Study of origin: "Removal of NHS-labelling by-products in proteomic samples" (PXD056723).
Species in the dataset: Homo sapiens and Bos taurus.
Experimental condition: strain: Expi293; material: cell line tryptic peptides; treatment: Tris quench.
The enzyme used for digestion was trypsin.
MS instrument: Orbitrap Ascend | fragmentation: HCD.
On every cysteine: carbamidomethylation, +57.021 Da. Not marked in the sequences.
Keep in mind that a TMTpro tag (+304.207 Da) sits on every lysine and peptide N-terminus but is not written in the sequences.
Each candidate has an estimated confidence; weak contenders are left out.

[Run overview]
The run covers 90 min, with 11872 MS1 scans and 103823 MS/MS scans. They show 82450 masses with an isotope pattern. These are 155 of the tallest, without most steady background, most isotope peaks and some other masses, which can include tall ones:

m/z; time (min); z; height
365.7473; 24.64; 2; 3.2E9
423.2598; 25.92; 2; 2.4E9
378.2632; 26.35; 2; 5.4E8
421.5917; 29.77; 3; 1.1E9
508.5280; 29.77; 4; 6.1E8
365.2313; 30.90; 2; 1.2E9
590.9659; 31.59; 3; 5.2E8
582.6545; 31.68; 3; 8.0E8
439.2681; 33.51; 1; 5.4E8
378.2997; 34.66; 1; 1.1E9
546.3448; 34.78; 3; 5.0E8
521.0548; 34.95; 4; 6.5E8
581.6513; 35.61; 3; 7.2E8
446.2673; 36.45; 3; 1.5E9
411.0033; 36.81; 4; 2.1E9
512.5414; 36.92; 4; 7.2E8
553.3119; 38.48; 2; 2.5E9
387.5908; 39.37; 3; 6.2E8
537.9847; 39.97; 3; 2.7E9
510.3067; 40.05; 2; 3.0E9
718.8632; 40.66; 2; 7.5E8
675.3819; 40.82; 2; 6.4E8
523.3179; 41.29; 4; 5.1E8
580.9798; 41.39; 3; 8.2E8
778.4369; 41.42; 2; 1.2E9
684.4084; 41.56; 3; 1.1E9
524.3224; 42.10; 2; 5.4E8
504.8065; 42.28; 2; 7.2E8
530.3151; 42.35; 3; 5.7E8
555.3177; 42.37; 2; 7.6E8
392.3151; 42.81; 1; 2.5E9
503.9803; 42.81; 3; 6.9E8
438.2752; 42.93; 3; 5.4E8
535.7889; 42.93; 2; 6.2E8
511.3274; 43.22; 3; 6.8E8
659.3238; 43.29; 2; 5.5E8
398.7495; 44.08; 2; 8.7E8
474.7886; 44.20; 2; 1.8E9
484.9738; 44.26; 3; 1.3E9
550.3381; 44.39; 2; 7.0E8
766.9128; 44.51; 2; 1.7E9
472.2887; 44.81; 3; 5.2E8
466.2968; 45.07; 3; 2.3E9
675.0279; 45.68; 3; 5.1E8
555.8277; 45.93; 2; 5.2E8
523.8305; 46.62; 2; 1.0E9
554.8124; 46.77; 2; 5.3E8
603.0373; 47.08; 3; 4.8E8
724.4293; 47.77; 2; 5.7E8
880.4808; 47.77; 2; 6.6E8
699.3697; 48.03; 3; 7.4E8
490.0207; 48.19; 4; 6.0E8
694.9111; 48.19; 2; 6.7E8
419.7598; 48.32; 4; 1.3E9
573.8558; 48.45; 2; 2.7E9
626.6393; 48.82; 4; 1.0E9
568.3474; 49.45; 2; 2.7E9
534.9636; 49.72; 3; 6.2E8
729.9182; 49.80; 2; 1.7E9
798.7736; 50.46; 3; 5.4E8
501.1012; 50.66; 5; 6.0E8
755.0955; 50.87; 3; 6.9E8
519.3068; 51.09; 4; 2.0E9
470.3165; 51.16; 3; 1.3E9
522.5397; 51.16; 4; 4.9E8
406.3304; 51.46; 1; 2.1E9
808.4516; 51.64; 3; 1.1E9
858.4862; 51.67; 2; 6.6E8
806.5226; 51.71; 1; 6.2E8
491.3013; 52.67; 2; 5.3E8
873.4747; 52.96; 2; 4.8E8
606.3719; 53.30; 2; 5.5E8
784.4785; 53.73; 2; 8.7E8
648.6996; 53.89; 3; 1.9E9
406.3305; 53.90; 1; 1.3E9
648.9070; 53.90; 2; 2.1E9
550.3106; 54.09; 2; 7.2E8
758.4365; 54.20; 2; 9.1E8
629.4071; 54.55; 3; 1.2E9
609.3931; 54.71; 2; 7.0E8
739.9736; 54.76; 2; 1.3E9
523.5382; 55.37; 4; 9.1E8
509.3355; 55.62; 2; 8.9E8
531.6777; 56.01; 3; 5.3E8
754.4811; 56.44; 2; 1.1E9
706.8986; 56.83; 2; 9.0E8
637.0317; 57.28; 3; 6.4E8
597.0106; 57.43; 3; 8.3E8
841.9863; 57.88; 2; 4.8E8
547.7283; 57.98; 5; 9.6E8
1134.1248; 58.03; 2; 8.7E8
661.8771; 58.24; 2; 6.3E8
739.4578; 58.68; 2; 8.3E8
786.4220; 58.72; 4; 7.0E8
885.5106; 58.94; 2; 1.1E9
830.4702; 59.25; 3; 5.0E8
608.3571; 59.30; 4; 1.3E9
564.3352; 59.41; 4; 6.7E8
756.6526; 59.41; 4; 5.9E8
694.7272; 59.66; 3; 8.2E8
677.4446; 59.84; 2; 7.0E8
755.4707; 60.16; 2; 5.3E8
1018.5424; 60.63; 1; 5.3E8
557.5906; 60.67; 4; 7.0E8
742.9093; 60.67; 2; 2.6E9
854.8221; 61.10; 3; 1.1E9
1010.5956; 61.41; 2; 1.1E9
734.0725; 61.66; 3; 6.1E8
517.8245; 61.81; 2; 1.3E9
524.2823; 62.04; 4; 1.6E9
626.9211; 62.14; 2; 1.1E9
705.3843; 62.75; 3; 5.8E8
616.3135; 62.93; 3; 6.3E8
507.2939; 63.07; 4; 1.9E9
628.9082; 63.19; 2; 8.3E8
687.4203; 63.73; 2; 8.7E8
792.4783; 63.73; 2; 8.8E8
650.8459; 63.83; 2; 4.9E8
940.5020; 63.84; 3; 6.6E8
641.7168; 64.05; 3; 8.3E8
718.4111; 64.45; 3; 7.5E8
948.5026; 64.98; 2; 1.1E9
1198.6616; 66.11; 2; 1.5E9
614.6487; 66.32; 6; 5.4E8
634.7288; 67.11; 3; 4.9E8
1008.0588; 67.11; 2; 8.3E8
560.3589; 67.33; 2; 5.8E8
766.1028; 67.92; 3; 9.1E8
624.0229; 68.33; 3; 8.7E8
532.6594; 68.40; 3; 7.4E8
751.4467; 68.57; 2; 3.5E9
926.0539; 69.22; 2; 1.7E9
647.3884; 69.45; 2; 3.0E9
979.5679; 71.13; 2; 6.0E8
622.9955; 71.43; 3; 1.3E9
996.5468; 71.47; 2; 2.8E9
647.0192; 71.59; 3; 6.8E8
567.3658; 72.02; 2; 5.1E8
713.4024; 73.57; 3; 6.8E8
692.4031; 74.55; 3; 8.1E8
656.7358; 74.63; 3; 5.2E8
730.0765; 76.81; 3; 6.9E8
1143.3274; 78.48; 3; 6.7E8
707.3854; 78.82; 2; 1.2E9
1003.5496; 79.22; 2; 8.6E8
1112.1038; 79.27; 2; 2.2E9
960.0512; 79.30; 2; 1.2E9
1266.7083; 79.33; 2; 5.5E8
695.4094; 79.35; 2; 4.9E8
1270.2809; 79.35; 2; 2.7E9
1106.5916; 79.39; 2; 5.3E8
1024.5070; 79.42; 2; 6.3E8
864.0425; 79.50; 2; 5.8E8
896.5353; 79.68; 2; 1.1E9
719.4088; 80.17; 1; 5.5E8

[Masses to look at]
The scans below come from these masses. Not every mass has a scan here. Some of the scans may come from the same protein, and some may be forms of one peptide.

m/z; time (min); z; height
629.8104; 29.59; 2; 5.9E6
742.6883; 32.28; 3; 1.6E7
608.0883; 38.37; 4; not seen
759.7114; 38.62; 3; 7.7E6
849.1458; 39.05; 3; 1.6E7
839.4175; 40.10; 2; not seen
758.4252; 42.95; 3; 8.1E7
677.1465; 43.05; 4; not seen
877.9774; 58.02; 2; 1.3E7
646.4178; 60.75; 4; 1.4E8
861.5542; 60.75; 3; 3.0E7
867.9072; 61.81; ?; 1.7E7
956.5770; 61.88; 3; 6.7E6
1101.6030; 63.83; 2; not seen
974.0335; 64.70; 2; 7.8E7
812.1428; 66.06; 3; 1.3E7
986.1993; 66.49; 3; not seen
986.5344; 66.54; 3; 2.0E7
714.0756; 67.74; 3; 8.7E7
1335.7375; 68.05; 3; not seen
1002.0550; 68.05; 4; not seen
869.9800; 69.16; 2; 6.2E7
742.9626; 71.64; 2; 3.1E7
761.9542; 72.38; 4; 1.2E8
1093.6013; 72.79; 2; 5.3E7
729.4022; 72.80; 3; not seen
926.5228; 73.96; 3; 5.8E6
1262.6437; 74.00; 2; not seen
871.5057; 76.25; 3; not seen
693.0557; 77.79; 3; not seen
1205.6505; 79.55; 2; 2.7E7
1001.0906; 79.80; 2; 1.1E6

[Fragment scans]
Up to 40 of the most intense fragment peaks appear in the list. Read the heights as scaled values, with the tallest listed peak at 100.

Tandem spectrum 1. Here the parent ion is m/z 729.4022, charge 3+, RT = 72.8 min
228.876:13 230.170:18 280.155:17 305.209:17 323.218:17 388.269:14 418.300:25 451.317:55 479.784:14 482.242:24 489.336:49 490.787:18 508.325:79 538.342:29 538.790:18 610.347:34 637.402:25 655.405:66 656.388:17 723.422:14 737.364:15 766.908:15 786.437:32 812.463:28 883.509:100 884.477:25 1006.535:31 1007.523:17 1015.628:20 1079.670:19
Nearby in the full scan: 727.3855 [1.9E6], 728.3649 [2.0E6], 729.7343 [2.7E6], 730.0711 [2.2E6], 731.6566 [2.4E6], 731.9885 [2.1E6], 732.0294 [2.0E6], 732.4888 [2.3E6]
ID: IAPPEAPVTGYMFGK (secure, 99%)
What each peak is:
883.509 b6
655.405 y3
451.317 y1
489.336 b2
786.437 y4
1006.535 y6
812.463 b5
418.300 b1

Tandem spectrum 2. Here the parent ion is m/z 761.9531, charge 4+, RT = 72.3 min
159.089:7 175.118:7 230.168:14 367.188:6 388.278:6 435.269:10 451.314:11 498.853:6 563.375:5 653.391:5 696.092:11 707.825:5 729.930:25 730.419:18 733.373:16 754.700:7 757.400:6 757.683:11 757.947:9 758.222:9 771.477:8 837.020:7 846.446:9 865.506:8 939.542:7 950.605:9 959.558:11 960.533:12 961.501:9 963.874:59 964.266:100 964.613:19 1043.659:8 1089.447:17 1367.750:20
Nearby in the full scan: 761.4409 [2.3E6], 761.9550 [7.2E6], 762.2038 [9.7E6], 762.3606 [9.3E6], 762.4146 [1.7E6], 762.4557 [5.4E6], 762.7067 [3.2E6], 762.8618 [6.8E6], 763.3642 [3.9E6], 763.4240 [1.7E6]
ID: AQNDLIWNIKDELKK (probable, 90%)
What each peak is:
733.373 b4
960.533 b11^2
696.092 y9^3
451.314 y1
959.558 b6
846.446 b5
950.605 y8^2
1043.659 y9^2
865.506 b14^3
771.477 y11^3
159.089 imm W
498.853 y3^2
563.375 y4^2

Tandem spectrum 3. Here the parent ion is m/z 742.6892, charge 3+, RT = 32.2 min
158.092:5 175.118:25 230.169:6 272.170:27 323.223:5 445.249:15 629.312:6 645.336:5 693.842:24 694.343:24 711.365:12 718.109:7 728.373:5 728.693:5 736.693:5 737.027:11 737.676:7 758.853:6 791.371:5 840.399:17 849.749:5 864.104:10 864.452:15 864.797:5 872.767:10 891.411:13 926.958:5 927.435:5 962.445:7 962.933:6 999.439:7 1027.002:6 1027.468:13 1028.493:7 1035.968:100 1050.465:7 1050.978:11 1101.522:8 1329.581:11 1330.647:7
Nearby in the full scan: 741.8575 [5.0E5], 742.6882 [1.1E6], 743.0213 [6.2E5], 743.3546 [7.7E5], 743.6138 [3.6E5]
ID: YNEEERAQQEAEAAQR (secure, 99%)
What each peak is:
175.118 y1
694.343 b3-17
693.842 y12^2
840.399 b4
445.249 y4
891.411 b12^2
711.365 b3
737.027 prec-17^3
1101.522 y10
962.445 b14^2
629.312 y11^2
645.336 y6
791.371 b10^2
736.693 prec-18^3
158.092 y1-17

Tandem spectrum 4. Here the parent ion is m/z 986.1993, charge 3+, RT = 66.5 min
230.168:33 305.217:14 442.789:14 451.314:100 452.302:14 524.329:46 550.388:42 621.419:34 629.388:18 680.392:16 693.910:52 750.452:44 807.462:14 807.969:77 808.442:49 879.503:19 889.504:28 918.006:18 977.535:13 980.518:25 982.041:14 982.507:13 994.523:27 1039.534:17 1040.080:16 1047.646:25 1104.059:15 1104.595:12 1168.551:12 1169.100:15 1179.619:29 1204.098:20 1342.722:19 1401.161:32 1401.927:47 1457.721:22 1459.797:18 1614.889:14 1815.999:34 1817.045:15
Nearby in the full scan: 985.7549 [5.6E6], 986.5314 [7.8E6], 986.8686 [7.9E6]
ID: KFYPLEIDYGQDEEAVK (secure, 99%)
What each peak is:
451.314 y1
807.969 b8^2
693.910 b6^2
524.329 b3^2
750.452 b7^2
550.388 y2
621.419 y3
1179.619 y8
889.504 b9^2
994.523 y6
980.518 prec-17^3
1047.646 b3
1457.721 y10
1204.098 b15^2
879.503 y5
629.388 b5^2
918.006 b10^2
1039.534 b12^2
1817.045 b10-18
1104.059 b13^2
982.041 b11^2
442.789 b2^2
1104.595 y7-18

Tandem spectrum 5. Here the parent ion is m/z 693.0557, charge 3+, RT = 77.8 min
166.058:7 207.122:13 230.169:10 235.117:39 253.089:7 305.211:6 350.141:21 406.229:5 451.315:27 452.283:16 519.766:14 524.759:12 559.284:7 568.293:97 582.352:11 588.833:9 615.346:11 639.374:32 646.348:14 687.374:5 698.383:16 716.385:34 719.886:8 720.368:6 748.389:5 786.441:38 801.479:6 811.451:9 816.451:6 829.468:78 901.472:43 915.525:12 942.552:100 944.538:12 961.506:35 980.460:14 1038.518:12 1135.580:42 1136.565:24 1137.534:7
ID: FYTLIPHDFGMK (probable, 90%)
What each peak is:
942.552 b5
568.293 y7^2
829.468 b4
901.472 y5
1135.580 y7
235.117 PH internal
786.441 y4
716.385 b3
639.374 y3
451.315 y1
350.141 PHD internal
452.283 b1
698.383 b3-18
519.766 y6^2
646.348 b8^2
207.122 PH-28 internal
1038.518 y6
615.346 b2
582.352 y2
811.451 b4-18
588.833 b7^2
719.886 b9^2
253.089 HD internal
559.284 y7-18^2
801.479 a4
305.211 tag ion
748.389 b10^2
687.374 prec-17^3

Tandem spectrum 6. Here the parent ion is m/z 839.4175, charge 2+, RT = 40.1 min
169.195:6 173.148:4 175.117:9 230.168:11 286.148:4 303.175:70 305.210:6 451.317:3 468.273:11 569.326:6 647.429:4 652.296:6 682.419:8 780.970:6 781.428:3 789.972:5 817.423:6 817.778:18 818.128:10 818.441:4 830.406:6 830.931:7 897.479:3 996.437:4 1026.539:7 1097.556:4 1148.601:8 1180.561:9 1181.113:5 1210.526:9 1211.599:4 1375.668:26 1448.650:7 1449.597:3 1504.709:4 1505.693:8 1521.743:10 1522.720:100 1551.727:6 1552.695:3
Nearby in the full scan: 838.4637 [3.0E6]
ID: YTISQEAYDQR (secure, 99%)
What each peak is:
303.175 y2
1375.668 b9
468.273 b1
175.117 y1
682.419 b3
1026.539 b6
569.326 b2
652.296 y5
830.406 prec-18^2
996.437 y8
286.148 y2-17

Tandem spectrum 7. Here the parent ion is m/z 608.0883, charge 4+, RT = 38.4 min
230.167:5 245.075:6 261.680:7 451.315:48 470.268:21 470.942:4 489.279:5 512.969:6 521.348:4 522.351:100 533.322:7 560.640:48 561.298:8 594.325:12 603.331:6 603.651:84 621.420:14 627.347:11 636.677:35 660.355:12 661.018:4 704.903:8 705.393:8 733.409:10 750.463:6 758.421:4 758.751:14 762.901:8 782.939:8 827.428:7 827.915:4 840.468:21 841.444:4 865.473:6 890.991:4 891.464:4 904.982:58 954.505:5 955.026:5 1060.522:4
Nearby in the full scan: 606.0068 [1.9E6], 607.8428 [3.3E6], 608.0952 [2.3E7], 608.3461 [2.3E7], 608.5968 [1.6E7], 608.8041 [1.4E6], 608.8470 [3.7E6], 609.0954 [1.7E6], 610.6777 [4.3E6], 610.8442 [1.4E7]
ID: RKGDEVDGVDEVAK (probable, 90%)
What each peak is:
522.351 y2
603.651 b11^3
904.982 b11^2
451.315 y1
560.640 b10^3
636.677 b12^3
470.268 b7^3
840.468 b10^2
621.420 y3
660.355 b13^3
733.409 b8^2
704.903 b7^2
782.939 b9^2
261.680 y2^2
245.075 DE internal
750.463 y4
954.505 b12^2
489.279 b8^3

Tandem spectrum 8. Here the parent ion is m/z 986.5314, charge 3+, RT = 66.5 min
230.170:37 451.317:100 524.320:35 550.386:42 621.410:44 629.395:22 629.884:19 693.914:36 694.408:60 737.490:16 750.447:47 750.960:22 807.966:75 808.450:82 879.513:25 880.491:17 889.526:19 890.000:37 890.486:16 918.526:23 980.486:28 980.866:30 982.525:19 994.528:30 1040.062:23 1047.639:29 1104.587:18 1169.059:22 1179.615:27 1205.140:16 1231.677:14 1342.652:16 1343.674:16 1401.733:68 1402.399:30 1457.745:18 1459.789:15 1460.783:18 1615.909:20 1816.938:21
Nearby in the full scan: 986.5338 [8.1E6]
ID: KFYPLEIDYGQDEEAVK picked at isotope +1 (favoured, 65%)
What each peak is:
451.317 y1
807.966 b8^2
750.447 b7^2
621.410 y3
550.386 y2
693.914 b6^2
524.320 b3^2
994.528 y6
1047.639 b3
1179.615 y8
879.513 y5
629.395 b5^2
1104.587 y7-18
880.491 b9-18^2
1342.652 y9

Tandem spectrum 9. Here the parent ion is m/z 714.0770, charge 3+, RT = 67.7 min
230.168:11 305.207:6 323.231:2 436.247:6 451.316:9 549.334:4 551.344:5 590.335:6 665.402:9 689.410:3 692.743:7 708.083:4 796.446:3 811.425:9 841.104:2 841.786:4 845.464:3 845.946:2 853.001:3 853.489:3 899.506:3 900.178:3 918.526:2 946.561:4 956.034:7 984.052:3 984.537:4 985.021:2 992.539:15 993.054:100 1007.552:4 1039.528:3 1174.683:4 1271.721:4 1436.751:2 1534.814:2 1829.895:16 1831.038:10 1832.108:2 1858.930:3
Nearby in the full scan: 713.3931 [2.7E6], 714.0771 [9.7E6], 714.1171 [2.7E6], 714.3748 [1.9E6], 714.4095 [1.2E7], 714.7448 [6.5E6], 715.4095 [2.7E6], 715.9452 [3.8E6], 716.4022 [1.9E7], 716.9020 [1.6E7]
ID: MIFDVESMKK (secure, 99%)
What each peak is:
811.425 b4
665.402 y6^2
451.316 y1
436.247 b1
551.344 y4^2
549.334 b2
708.083 prec-18^3
1039.528 b6
845.464 b9^2
796.446 y8^2
853.001 y9^2

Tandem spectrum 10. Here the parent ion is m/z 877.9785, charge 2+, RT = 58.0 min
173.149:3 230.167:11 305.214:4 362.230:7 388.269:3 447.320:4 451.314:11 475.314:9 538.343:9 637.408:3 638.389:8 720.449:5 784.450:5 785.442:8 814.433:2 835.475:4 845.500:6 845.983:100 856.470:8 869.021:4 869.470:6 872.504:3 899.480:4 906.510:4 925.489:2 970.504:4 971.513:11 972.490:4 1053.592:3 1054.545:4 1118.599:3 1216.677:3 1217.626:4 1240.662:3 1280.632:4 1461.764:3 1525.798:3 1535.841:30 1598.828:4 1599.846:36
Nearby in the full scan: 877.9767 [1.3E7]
ID: GIYFADM(ox)VSK (secure, 99%)
What each peak is:
971.513 b6
451.314 y1
475.314 b2
538.343 y2
638.389 b3
856.470 b5
785.442 b4
362.230 b1
869.470 prec-17^2
720.449 y4-64
784.450 y4
1054.545 b7-64
1217.626 b8
906.510 y6-64
1280.632 y8
899.480 y5
835.475 y5-64
970.504 y6
447.320 a2
637.408 y3

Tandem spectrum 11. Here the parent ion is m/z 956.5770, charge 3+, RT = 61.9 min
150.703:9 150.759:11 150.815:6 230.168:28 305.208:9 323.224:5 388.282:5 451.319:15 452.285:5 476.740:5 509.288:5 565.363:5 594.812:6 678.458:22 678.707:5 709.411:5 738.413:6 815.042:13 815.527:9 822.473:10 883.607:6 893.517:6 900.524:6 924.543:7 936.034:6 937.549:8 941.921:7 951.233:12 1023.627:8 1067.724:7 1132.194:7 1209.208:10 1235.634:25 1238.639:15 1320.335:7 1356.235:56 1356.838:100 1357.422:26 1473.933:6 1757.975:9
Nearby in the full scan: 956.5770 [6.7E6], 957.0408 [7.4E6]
ID: GFSLLATEDKEALKK picked at isotope +1 (probable, 90%)
What each peak is:
1238.639 b9
451.319 y1
815.042 y6^2
305.208 tag ion
1067.724 y4
893.517 b6
883.607 y2
936.034 b12^2
709.411 b4
509.288 b2

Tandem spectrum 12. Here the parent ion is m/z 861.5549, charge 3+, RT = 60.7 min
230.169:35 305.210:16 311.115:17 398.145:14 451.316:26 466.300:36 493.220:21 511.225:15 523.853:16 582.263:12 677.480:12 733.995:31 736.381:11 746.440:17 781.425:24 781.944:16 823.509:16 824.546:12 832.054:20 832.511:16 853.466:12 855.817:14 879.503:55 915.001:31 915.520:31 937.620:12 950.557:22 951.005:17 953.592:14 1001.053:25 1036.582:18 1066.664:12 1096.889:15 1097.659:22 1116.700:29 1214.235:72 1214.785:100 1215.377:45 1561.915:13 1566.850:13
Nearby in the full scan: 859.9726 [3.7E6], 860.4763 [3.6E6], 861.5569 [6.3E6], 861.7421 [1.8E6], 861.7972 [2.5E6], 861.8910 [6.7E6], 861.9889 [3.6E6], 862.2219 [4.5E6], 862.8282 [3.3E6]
ID: SKLPKPVQDLIK (secure, 99%)
What each peak is:
733.995 b5^2
1116.700 y7
451.316 y1
832.054 b7^2
823.509 y9^2
305.210 tag ion
953.592 b9^2
1066.664 b11^2
824.546 b2
937.620 b3
677.480 y3

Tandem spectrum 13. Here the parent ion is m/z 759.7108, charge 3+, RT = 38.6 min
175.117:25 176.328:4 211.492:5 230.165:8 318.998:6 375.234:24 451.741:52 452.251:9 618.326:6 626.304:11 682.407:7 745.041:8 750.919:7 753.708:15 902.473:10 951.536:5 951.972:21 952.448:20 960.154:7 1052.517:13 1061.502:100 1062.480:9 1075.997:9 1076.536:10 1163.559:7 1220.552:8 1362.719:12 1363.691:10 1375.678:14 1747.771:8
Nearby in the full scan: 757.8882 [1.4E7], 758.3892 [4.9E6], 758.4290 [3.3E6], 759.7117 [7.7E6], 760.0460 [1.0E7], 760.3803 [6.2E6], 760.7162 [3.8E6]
Against scan 6, this peptide measures about 599.29 Da heavier. Shared peaks include that scan's b3, b9 and y1. Shifted by that mass: scan 6's y2 to 902.473 (y7 here).
ID: YTISQEAYDQRQDTVR (probable, 90%)
What each peak is:
451.741 y7^2
175.117 y1
375.234 y3
951.972 b13^2
753.708 prec-18^3
1375.678 b9
626.304 y10^2
902.473 y7
682.407 b3
1163.559 y9-17
618.326 y5

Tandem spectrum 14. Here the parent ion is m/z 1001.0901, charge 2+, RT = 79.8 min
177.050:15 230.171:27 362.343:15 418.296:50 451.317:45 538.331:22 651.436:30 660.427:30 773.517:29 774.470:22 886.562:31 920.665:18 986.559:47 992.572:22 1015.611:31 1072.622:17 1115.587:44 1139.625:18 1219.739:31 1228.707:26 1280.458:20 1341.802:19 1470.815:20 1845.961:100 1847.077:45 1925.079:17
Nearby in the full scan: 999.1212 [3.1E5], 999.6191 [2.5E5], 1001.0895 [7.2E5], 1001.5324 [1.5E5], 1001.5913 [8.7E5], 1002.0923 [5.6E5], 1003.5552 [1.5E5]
ID: LLELIEGFMLSK (secure, 99%)
What each peak is:
418.296 b1
986.559 y6
451.317 y1
1115.587 y7
1219.739 b8
651.436 y3
660.427 b3
773.517 b4
1228.707 y8
992.572 prec-17^2
1470.815 y10
1341.802 y9

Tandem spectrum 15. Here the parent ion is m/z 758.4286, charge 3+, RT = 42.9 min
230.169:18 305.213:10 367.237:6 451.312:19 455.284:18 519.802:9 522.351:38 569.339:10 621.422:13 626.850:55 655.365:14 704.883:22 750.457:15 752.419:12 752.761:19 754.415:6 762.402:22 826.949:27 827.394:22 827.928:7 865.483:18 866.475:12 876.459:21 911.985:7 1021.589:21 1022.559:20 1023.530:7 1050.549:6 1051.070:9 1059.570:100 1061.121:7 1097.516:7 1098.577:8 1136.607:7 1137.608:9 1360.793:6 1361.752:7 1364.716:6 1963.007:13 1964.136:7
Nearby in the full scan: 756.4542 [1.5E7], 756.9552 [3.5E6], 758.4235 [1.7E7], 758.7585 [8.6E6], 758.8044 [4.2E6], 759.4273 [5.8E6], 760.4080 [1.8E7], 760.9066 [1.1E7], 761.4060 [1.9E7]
Against scan 7, the neutral mass is about 156.06 Da lighter. Shared peaks include that scan's y1, y2, y3 and y4. Moved by the same mass, divided by the ion's charge: that scan's b8^2 to 655.365 (b7^2 here), b11^2 to 826.949 (b10^2 here), b12^2 to 876.459 (b11^2 here).
ID: KGDEVDGVDEVAK (secure, 99%)
What each peak is:
626.850 b6^2
522.351 y2
826.949 b10^2
704.883 b8^2
762.402 b9^2
1021.589 y7
876.459 b11^2
752.761 prec-17^3
451.312 y1
455.284 b3^2
865.483 y5
750.457 y4
655.365 b7^2
621.422 y3
752.419 prec-18^3
305.213 tag ion
569.339 b5^2
519.802 b4^2
1137.608 y8 13C
1136.607 y8
911.985 b12^2
1364.716 y10

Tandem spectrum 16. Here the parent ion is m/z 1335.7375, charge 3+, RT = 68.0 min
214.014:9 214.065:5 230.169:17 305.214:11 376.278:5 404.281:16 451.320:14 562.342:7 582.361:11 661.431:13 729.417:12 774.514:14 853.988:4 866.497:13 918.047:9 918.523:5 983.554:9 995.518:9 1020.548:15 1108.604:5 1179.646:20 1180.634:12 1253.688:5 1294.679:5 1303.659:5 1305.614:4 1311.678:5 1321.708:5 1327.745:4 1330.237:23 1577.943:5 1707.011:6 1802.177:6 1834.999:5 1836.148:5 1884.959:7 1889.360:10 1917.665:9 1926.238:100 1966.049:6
ID: VGTVIGSNKLEQMPSKEDAIEHFMK (secure, 99%)
What each peak is:
1179.646 y7
404.281 b1
1020.548 y12^2
774.514 b5
451.320 y1
866.497 y4
661.431 b4
729.417 y3
582.361 y2
305.214 tag ion
983.554 b13^2
918.047 b12^2
995.518 y5
562.342 b3
1707.011 b11
1294.679 y8
1108.604 y6

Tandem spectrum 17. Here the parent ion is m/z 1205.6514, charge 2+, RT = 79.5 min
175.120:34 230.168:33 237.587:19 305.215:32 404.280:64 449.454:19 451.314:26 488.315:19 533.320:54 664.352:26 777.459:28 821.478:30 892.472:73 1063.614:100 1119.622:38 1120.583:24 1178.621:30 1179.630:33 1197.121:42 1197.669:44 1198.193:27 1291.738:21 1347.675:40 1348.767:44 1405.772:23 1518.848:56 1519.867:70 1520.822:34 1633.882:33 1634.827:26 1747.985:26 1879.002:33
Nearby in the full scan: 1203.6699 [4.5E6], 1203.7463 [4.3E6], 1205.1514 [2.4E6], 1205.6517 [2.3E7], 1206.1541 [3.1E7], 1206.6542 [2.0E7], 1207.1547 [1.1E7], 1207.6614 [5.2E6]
ID: VEMLDNLLDIEVAYSLLR (secure, 99%)
What each peak is:
1063.614 y9
892.472 b5
404.280 b1
1518.848 y13
533.320 b2
1119.622 b7
175.120 y1
1179.630 y10 13C
1633.882 y14
305.215 tag ion
821.478 y7
1178.621 y10
777.459 b4
1291.738 y11
488.315 y4

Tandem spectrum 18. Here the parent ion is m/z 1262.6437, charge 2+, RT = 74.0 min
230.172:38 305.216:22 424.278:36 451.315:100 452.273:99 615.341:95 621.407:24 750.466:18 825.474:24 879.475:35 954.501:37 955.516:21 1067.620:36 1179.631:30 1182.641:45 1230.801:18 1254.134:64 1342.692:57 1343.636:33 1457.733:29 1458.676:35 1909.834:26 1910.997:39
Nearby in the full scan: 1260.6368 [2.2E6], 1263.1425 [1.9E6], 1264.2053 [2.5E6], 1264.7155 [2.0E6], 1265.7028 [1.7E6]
Compared with scan 4, this peptide measures about 432.30 Da lighter. Recurring here: that scan's y1, y8 and y10. Moved by the same mass: that scan's b3 to 615.341 (b2 here).
ID: FYPLEIDYGQDEEAVK (probable, 90%)
What each peak is:
451.315 y1
615.341 b2
1254.134 prec-17^2
1342.692 y9
1182.641 b7
1067.620 b6
1179.631 y8
1457.733 y10
825.474 b4
305.216 tag ion
750.466 y4

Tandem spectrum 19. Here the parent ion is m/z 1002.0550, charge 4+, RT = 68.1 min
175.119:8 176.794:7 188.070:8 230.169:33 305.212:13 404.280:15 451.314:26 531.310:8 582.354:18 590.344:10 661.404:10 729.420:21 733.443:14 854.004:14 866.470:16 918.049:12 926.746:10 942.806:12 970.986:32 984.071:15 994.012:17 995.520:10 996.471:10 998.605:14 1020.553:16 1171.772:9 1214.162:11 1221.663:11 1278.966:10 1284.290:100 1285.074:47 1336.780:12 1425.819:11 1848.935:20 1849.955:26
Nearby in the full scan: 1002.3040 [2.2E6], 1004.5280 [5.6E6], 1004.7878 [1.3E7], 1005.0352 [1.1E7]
The same neutral mass as scan 16, in a different charge state and at about the same time. The peaks in common include that scan's b1, b12^2, y1, y2, y3, y5 and y12^2.
ID: VGTVIGSNKLEQMPSKEDAIEHFMK (probable, 90%)
What each peak is:
451.314 y1
729.420 y3
582.354 y2
1020.553 y12^2
866.470 y4
404.280 b1
854.004 b11^2
305.212 tag ion
918.049 b12^2
995.520 y5
661.404 b4

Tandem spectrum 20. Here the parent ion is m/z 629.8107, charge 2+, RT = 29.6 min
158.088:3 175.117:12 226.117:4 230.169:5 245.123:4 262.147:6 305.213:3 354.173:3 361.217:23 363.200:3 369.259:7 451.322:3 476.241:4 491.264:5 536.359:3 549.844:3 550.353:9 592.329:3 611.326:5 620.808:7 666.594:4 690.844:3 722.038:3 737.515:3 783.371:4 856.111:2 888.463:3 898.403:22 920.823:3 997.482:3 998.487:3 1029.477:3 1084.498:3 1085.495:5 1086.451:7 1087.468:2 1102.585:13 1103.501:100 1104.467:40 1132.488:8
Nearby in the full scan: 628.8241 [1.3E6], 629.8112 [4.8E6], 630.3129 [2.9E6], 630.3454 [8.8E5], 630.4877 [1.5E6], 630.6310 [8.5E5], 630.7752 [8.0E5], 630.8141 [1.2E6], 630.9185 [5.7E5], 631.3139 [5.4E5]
ID: GEYEDVSR (secure, 98%)
What each peak is:
361.217 y3
898.403 b5
175.117 y1
620.808 prec-18^2
262.147 y2
783.371 b4
476.241 y4
245.123 y2-17
998.487 b6 13C
305.213 tag ion
997.482 b6
1084.498 b7
158.088 y1-17

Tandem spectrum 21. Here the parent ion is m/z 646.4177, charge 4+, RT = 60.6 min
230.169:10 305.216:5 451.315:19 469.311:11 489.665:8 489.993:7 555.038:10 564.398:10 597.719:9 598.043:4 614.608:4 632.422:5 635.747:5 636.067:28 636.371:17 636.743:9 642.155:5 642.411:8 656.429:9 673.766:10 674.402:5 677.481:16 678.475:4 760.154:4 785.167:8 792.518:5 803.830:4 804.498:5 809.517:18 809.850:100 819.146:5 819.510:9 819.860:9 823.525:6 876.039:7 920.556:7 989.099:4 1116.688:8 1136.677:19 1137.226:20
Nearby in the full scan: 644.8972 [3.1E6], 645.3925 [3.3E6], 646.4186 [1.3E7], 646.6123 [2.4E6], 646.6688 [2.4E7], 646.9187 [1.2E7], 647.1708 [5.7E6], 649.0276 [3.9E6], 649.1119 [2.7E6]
The same neutral mass as scan 12, at another charge and at about the same time. Shared peaks include that scan's y1, y3, y7 and y9^2.
ID: SKLPKPVQDLIK (secure, 99%)
What each peak is:
636.067 b9^3
451.315 y1
677.481 y3
469.311 b3^2
564.398 y2
555.038 b7^3
673.766 b10^3
597.719 b8^3
642.411 prec-17^4 13C
1116.688 y7
489.665 b5^3
920.556 y5
823.525 y9^2
792.518 y4
642.155 prec-17^4

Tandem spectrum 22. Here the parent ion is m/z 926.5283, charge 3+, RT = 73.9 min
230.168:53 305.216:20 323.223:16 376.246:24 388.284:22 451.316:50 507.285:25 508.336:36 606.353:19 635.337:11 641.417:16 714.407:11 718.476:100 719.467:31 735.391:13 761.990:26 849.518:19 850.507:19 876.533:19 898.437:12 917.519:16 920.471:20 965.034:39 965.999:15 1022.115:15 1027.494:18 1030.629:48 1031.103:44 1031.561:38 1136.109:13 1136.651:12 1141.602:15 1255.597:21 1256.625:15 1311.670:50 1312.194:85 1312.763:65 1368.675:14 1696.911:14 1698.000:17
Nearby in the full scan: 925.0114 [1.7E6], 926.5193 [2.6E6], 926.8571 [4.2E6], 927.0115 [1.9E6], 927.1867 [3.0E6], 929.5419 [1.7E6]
ID: AMVEYEIDLQKMPLGK (secure, 99%)
What each peak is:
718.476 y4
451.316 y1
965.034 b11^2
508.336 y2
761.990 y8^2
507.285 b2
376.246 b1
1255.597 b8
849.518 y5
606.353 b3
1027.494 b6
641.417 y6^2
1368.675 b9
735.391 b4

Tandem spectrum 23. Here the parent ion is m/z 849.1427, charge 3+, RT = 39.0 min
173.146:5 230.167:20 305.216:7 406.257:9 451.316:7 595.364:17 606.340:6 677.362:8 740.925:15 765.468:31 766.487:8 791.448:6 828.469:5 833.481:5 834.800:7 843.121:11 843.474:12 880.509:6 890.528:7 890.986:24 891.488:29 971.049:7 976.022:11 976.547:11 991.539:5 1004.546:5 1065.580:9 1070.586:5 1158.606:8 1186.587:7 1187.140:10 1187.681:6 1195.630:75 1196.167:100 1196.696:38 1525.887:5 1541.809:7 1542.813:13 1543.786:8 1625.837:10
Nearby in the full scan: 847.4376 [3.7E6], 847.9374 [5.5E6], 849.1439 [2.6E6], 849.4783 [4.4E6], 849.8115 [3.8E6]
ID: TAEAGGVTGKGQDGIGSK (secure, 99%)
What each peak is:
765.468 y5
891.488 b13^2 13C
890.986 b13^2
595.364 y3
740.925 b10^2
843.474 prec-17^3
976.022 b15^2
406.257 b1
1065.580 y8
677.362 b4
451.316 y1
606.340 b3
880.509 y6
991.539 b8
1070.586 y17^2
833.481 b12^2
828.469 y11^2
1004.546 b16^2

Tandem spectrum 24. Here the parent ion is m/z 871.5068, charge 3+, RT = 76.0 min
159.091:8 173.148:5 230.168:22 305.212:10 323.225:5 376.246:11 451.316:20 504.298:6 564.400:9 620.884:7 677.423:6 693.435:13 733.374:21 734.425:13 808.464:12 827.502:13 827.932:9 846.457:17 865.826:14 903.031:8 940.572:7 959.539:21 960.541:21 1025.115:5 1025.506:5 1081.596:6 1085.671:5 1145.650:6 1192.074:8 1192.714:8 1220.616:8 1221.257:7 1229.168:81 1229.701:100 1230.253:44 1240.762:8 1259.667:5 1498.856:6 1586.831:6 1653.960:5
Against scan 2, this peptide measures about 432.28 Da lighter. Shared peaks include scan 2's b4, b5, b6, b11^2 and y1. Moved by the same mass, divided by the ion's charge: that scan's y9^2 to 827.502 (y8^2 here).
ID: AQNDLIWNIKDELK (secure, 99%)
What each peak is:
733.374 b4
960.541 b11^2
959.539 b6
451.316 y1
846.457 b5
865.826 prec-17^3
693.435 y3
827.502 y8^2
808.464 y4
376.246 b1
305.212 tag ion
564.400 y2
1240.762 y5
903.031 b10^2
159.091 imm W
620.884 y5^2
940.572 y10^2
677.423 y6^2
1081.596 b13^2
504.298 b2
1259.667 b8
1653.960 y8

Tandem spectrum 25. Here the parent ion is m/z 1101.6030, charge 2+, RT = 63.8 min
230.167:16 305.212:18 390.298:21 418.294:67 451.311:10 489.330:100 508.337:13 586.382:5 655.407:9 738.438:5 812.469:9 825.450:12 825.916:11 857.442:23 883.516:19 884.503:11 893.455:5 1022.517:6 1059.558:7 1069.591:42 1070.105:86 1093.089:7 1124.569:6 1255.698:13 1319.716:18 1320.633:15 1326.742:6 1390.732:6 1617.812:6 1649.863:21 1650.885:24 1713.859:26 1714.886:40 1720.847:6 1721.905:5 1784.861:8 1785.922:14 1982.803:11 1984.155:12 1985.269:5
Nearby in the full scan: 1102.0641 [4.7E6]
Against scan 1, the neutral mass is about 16.01 Da heavier. Shared peaks include scan 1's b1, b2, b5, b6, y1 and y3.
ID: IAPPEAPVTGYM(ox)FGK (secure, 99%)
What each peak is:
489.330 b2
418.294 b1
1713.859 y13
857.442 y13^2
390.298 a1
1649.863 y13-64
883.516 b6
305.212 tag ion
1319.716 y9
508.337 y2
451.311 y1
655.407 y3
812.469 b5
1093.089 prec-17^2
1390.732 y10
1022.517 y6
586.382 b3
738.438 y4-64

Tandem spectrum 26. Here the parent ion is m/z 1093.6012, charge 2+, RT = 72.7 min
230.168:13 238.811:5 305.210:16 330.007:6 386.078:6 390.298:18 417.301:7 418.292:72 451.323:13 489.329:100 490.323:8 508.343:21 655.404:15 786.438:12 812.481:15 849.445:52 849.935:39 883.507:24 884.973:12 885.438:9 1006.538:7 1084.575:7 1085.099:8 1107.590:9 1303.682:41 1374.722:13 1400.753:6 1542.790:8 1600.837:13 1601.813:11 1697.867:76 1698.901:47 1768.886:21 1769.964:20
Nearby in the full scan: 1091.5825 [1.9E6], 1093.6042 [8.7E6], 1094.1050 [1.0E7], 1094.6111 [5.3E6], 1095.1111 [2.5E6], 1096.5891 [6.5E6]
The same neutral mass as scan 1, in a different charge state and at about the same time. Recurring here: that scan's b1, b2, b5, b6, y1, y3, y4 and y6.
ID: IAPPEAPVTGYMFGK (secure, 99%)
What each peak is:
489.329 b2
1697.867 y13
418.292 b1
849.445 y13^2
1303.682 y9
883.507 b6
508.343 y2
1768.886 y14
390.298 a1
305.210 tag ion
812.481 b5
655.404 y3
1374.722 y10
451.323 y1
1600.837 y12
884.973 y14^2
786.438 y4
1107.590 y7
490.323 y2-18
1085.099 prec-17^2
1006.538 y6
1400.753 b11

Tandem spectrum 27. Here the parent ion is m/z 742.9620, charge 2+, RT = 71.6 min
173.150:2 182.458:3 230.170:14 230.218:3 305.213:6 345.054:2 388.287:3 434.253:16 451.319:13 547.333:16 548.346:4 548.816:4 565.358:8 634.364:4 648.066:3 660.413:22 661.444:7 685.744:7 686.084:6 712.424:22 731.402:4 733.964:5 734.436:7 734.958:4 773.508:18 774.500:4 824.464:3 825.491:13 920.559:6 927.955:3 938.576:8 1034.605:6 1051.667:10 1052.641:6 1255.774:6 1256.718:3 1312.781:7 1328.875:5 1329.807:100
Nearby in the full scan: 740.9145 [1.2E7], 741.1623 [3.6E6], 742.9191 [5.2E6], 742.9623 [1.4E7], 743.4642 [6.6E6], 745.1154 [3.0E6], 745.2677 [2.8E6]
ID: ELLIFNK (secure, 99%)
What each peak is:
660.413 b3
712.424 y3
773.508 b4
547.333 b2
434.253 b1
825.491 y4
451.319 y1
1051.667 y6
565.358 y2
938.576 y5
734.436 prec-17^2
920.559 b5
305.213 tag ion
1034.605 b6
733.964 prec-18^2
548.346 y2-17

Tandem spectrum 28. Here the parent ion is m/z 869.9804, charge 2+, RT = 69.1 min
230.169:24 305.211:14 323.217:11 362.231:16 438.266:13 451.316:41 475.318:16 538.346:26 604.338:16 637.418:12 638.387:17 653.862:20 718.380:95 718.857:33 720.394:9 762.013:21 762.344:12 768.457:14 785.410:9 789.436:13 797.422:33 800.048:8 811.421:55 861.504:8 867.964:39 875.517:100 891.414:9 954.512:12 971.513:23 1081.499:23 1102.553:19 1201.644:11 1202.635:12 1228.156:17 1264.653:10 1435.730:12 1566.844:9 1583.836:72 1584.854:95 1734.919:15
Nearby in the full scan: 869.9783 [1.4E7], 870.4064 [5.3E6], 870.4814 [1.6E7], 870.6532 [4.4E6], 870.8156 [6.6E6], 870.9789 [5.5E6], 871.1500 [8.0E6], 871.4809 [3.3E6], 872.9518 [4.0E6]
Compared with scan 10, this peptide measures about 16.00 Da lighter. The peaks in common include scan 10's b1, b2, b3, b6, y1, y2 and y3. Moved by the same mass: scan 10's y4 to 768.457, y6 to 954.512, y8 to 1264.653.
ID: GIYFADMVSK (secure, 99%)
What each peak is:
451.316 y1
538.346 y2
971.513 b6
1102.553 b7
638.387 b3
475.318 b2
362.231 b1
768.457 y4
305.211 tag ion
637.418 y3
954.512 y6
1264.653 y8

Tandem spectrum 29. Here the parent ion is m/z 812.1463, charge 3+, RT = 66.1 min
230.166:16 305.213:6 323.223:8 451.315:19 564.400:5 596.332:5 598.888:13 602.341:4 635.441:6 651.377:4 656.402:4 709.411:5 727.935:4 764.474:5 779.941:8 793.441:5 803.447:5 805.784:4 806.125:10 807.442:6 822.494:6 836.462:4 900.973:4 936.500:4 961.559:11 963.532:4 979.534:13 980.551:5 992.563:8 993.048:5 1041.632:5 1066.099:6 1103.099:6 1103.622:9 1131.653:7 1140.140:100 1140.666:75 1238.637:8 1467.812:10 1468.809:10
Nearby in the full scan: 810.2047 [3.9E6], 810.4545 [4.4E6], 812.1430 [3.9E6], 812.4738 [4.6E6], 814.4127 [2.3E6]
ID: GFSLLATEDKEALK (secure, 99%)
What each peak is:
451.315 y1
598.888 y5^2
1238.637 b9
992.563 b13^2
822.494 b5
305.213 tag ion
635.441 y3
596.332 b3
564.400 y2
764.474 y4
709.411 b4
656.402 y6^2

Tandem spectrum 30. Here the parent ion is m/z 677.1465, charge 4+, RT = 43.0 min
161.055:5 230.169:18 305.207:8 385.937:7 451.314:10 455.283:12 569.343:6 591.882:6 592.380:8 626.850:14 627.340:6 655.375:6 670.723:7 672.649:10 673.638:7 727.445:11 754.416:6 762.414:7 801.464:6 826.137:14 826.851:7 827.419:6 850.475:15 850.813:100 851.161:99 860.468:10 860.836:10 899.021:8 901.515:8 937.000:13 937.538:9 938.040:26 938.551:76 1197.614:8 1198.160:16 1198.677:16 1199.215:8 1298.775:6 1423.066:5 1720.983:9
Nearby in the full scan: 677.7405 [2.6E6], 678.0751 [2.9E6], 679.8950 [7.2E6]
Compared with scan 15, the neutral mass is about 432.29 Da heavier. Recurring here: that scan's b3^2, b5^2, b6^2, b7^2, b9^2 and y1.
ID: KGDEVDGVDEVAKK (probable, 90%)
What each peak is:
626.850 b6^2
455.283 b3^2
727.445 y8^2
672.649 prec-18^4
451.314 y1
899.021 y11^2
592.380 y5^2 13C
762.414 b9^2
591.882 y5^2
569.343 b5^2
655.375 b7^2

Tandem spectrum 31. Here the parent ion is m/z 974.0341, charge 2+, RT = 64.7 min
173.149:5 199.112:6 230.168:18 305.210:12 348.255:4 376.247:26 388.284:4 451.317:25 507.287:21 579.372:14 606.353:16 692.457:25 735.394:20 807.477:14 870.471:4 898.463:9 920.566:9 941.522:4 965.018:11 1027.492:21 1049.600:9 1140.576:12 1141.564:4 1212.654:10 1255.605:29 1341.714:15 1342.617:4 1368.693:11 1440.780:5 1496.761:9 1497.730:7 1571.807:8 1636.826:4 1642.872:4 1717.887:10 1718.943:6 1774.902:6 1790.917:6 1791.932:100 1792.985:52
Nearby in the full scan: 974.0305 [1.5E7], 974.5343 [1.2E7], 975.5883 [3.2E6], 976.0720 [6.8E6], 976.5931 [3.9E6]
Compared with scan 22, the neutral mass is about 830.51 Da lighter. Recurring here: that scan's b1, b2, b3, b4, b6, b8, b9 and y1.
ID: AMVEYEIDLQK (secure, 99%)
What each peak is:
1255.605 b8
376.247 b1
692.457 y3
451.317 y1
507.287 b2
1027.492 b6
735.394 b4
606.353 b3
1341.714 y8
807.477 y4
579.372 y2
1140.576 b7
305.210 tag ion
965.018 prec-18^2
1368.693 b9
1212.654 y7
920.566 y5
898.463 b5
1496.761 b10
1049.600 y6
1571.807 y10
1440.780 y9
348.255 a1

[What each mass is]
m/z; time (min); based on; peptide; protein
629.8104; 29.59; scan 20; GEYEDVSR; TBCB
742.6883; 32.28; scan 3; YNEEERAQQEAEAAQR; TBCB
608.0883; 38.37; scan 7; RKGDEVDGVDEVAK; PARP1
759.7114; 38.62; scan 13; YTISQEAYDQRQDTVR; TBCB
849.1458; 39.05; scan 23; TAEAGGVTGKGQDGIGSK; PARP1
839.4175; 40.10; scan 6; YTISQEAYDQR; TBCB
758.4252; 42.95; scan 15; KGDEVDGVDEVAK; PARP1
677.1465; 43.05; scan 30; KGDEVDGVDEVAKK; PARP1
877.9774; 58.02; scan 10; GIYFADM(ox)VSK; PARP1
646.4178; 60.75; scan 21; SKLPKPVQDLIK; PARP1
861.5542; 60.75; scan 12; SKLPKPVQDLIK; PARP1
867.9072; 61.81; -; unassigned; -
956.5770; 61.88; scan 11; GFSLLATEDKEALKK picked at isotope +1; PARP1
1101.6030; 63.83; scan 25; IAPPEAPVTGYM(ox)FGK; PARP1
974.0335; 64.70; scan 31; AMVEYEIDLQK; PARP1
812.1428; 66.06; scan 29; GFSLLATEDKEALK; PARP1
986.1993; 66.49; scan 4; KFYPLEIDYGQDEEAVK; PARP1
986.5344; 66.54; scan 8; KFYPLEIDYGQDEEAVK picked at isotope +1 (uncertain); PARP1, if the peptide is right
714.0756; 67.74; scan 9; MIFDVESMKK; PARP1
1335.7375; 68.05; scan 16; VGTVIGSNKLEQMPSKEDAIEHFMK; PARP1
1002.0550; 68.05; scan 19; VGTVIGSNKLEQMPSKEDAIEHFMK; PARP1
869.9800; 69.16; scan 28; GIYFADMVSK; PARP1
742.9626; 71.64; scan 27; ELLIFNK; PARP1
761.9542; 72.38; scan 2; AQNDLIWNIKDELKK; PARP1
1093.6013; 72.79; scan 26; IAPPEAPVTGYMFGK; PARP1
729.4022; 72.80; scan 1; IAPPEAPVTGYMFGK; PARP1
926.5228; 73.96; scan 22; AMVEYEIDLQKMPLGK; PARP1
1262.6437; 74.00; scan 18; FYPLEIDYGQDEEAVK; PARP1
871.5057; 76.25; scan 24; AQNDLIWNIKDELK; PARP1
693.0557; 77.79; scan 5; FYTLIPHDFGMK; PARP1
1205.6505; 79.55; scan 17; VEMLDNLLDIEVAYSLLR; PARP1
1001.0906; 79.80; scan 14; LLELIEGFMLSK; ASMTL

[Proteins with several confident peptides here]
- Scans 1, 2, 4, 5, 7, 9, 10, 11, 12, 15, 16, 17, 18, 19, 21, 22, 23, 24, 25, 26, 27, 28, 29, 30 and 31: 20 peptides of Poly [ADP-ribose] polymerase 1 (PARP1, P09874). These scans cover residues 88-105, 183-197, 208-222, 240-254, 263-269, 592-616, 637-653, 663-700, 736-747, 762-779 and 879-903 of its 1014 residues. Scan 8 may belong here too.
- Scans 3, 6, 13 and 20: 4 peptides of Tubulin-folding cofactor B (TBCB, Q99426). These scans cover residues 96-103, 107-122 and 133-148 of its 244 residues.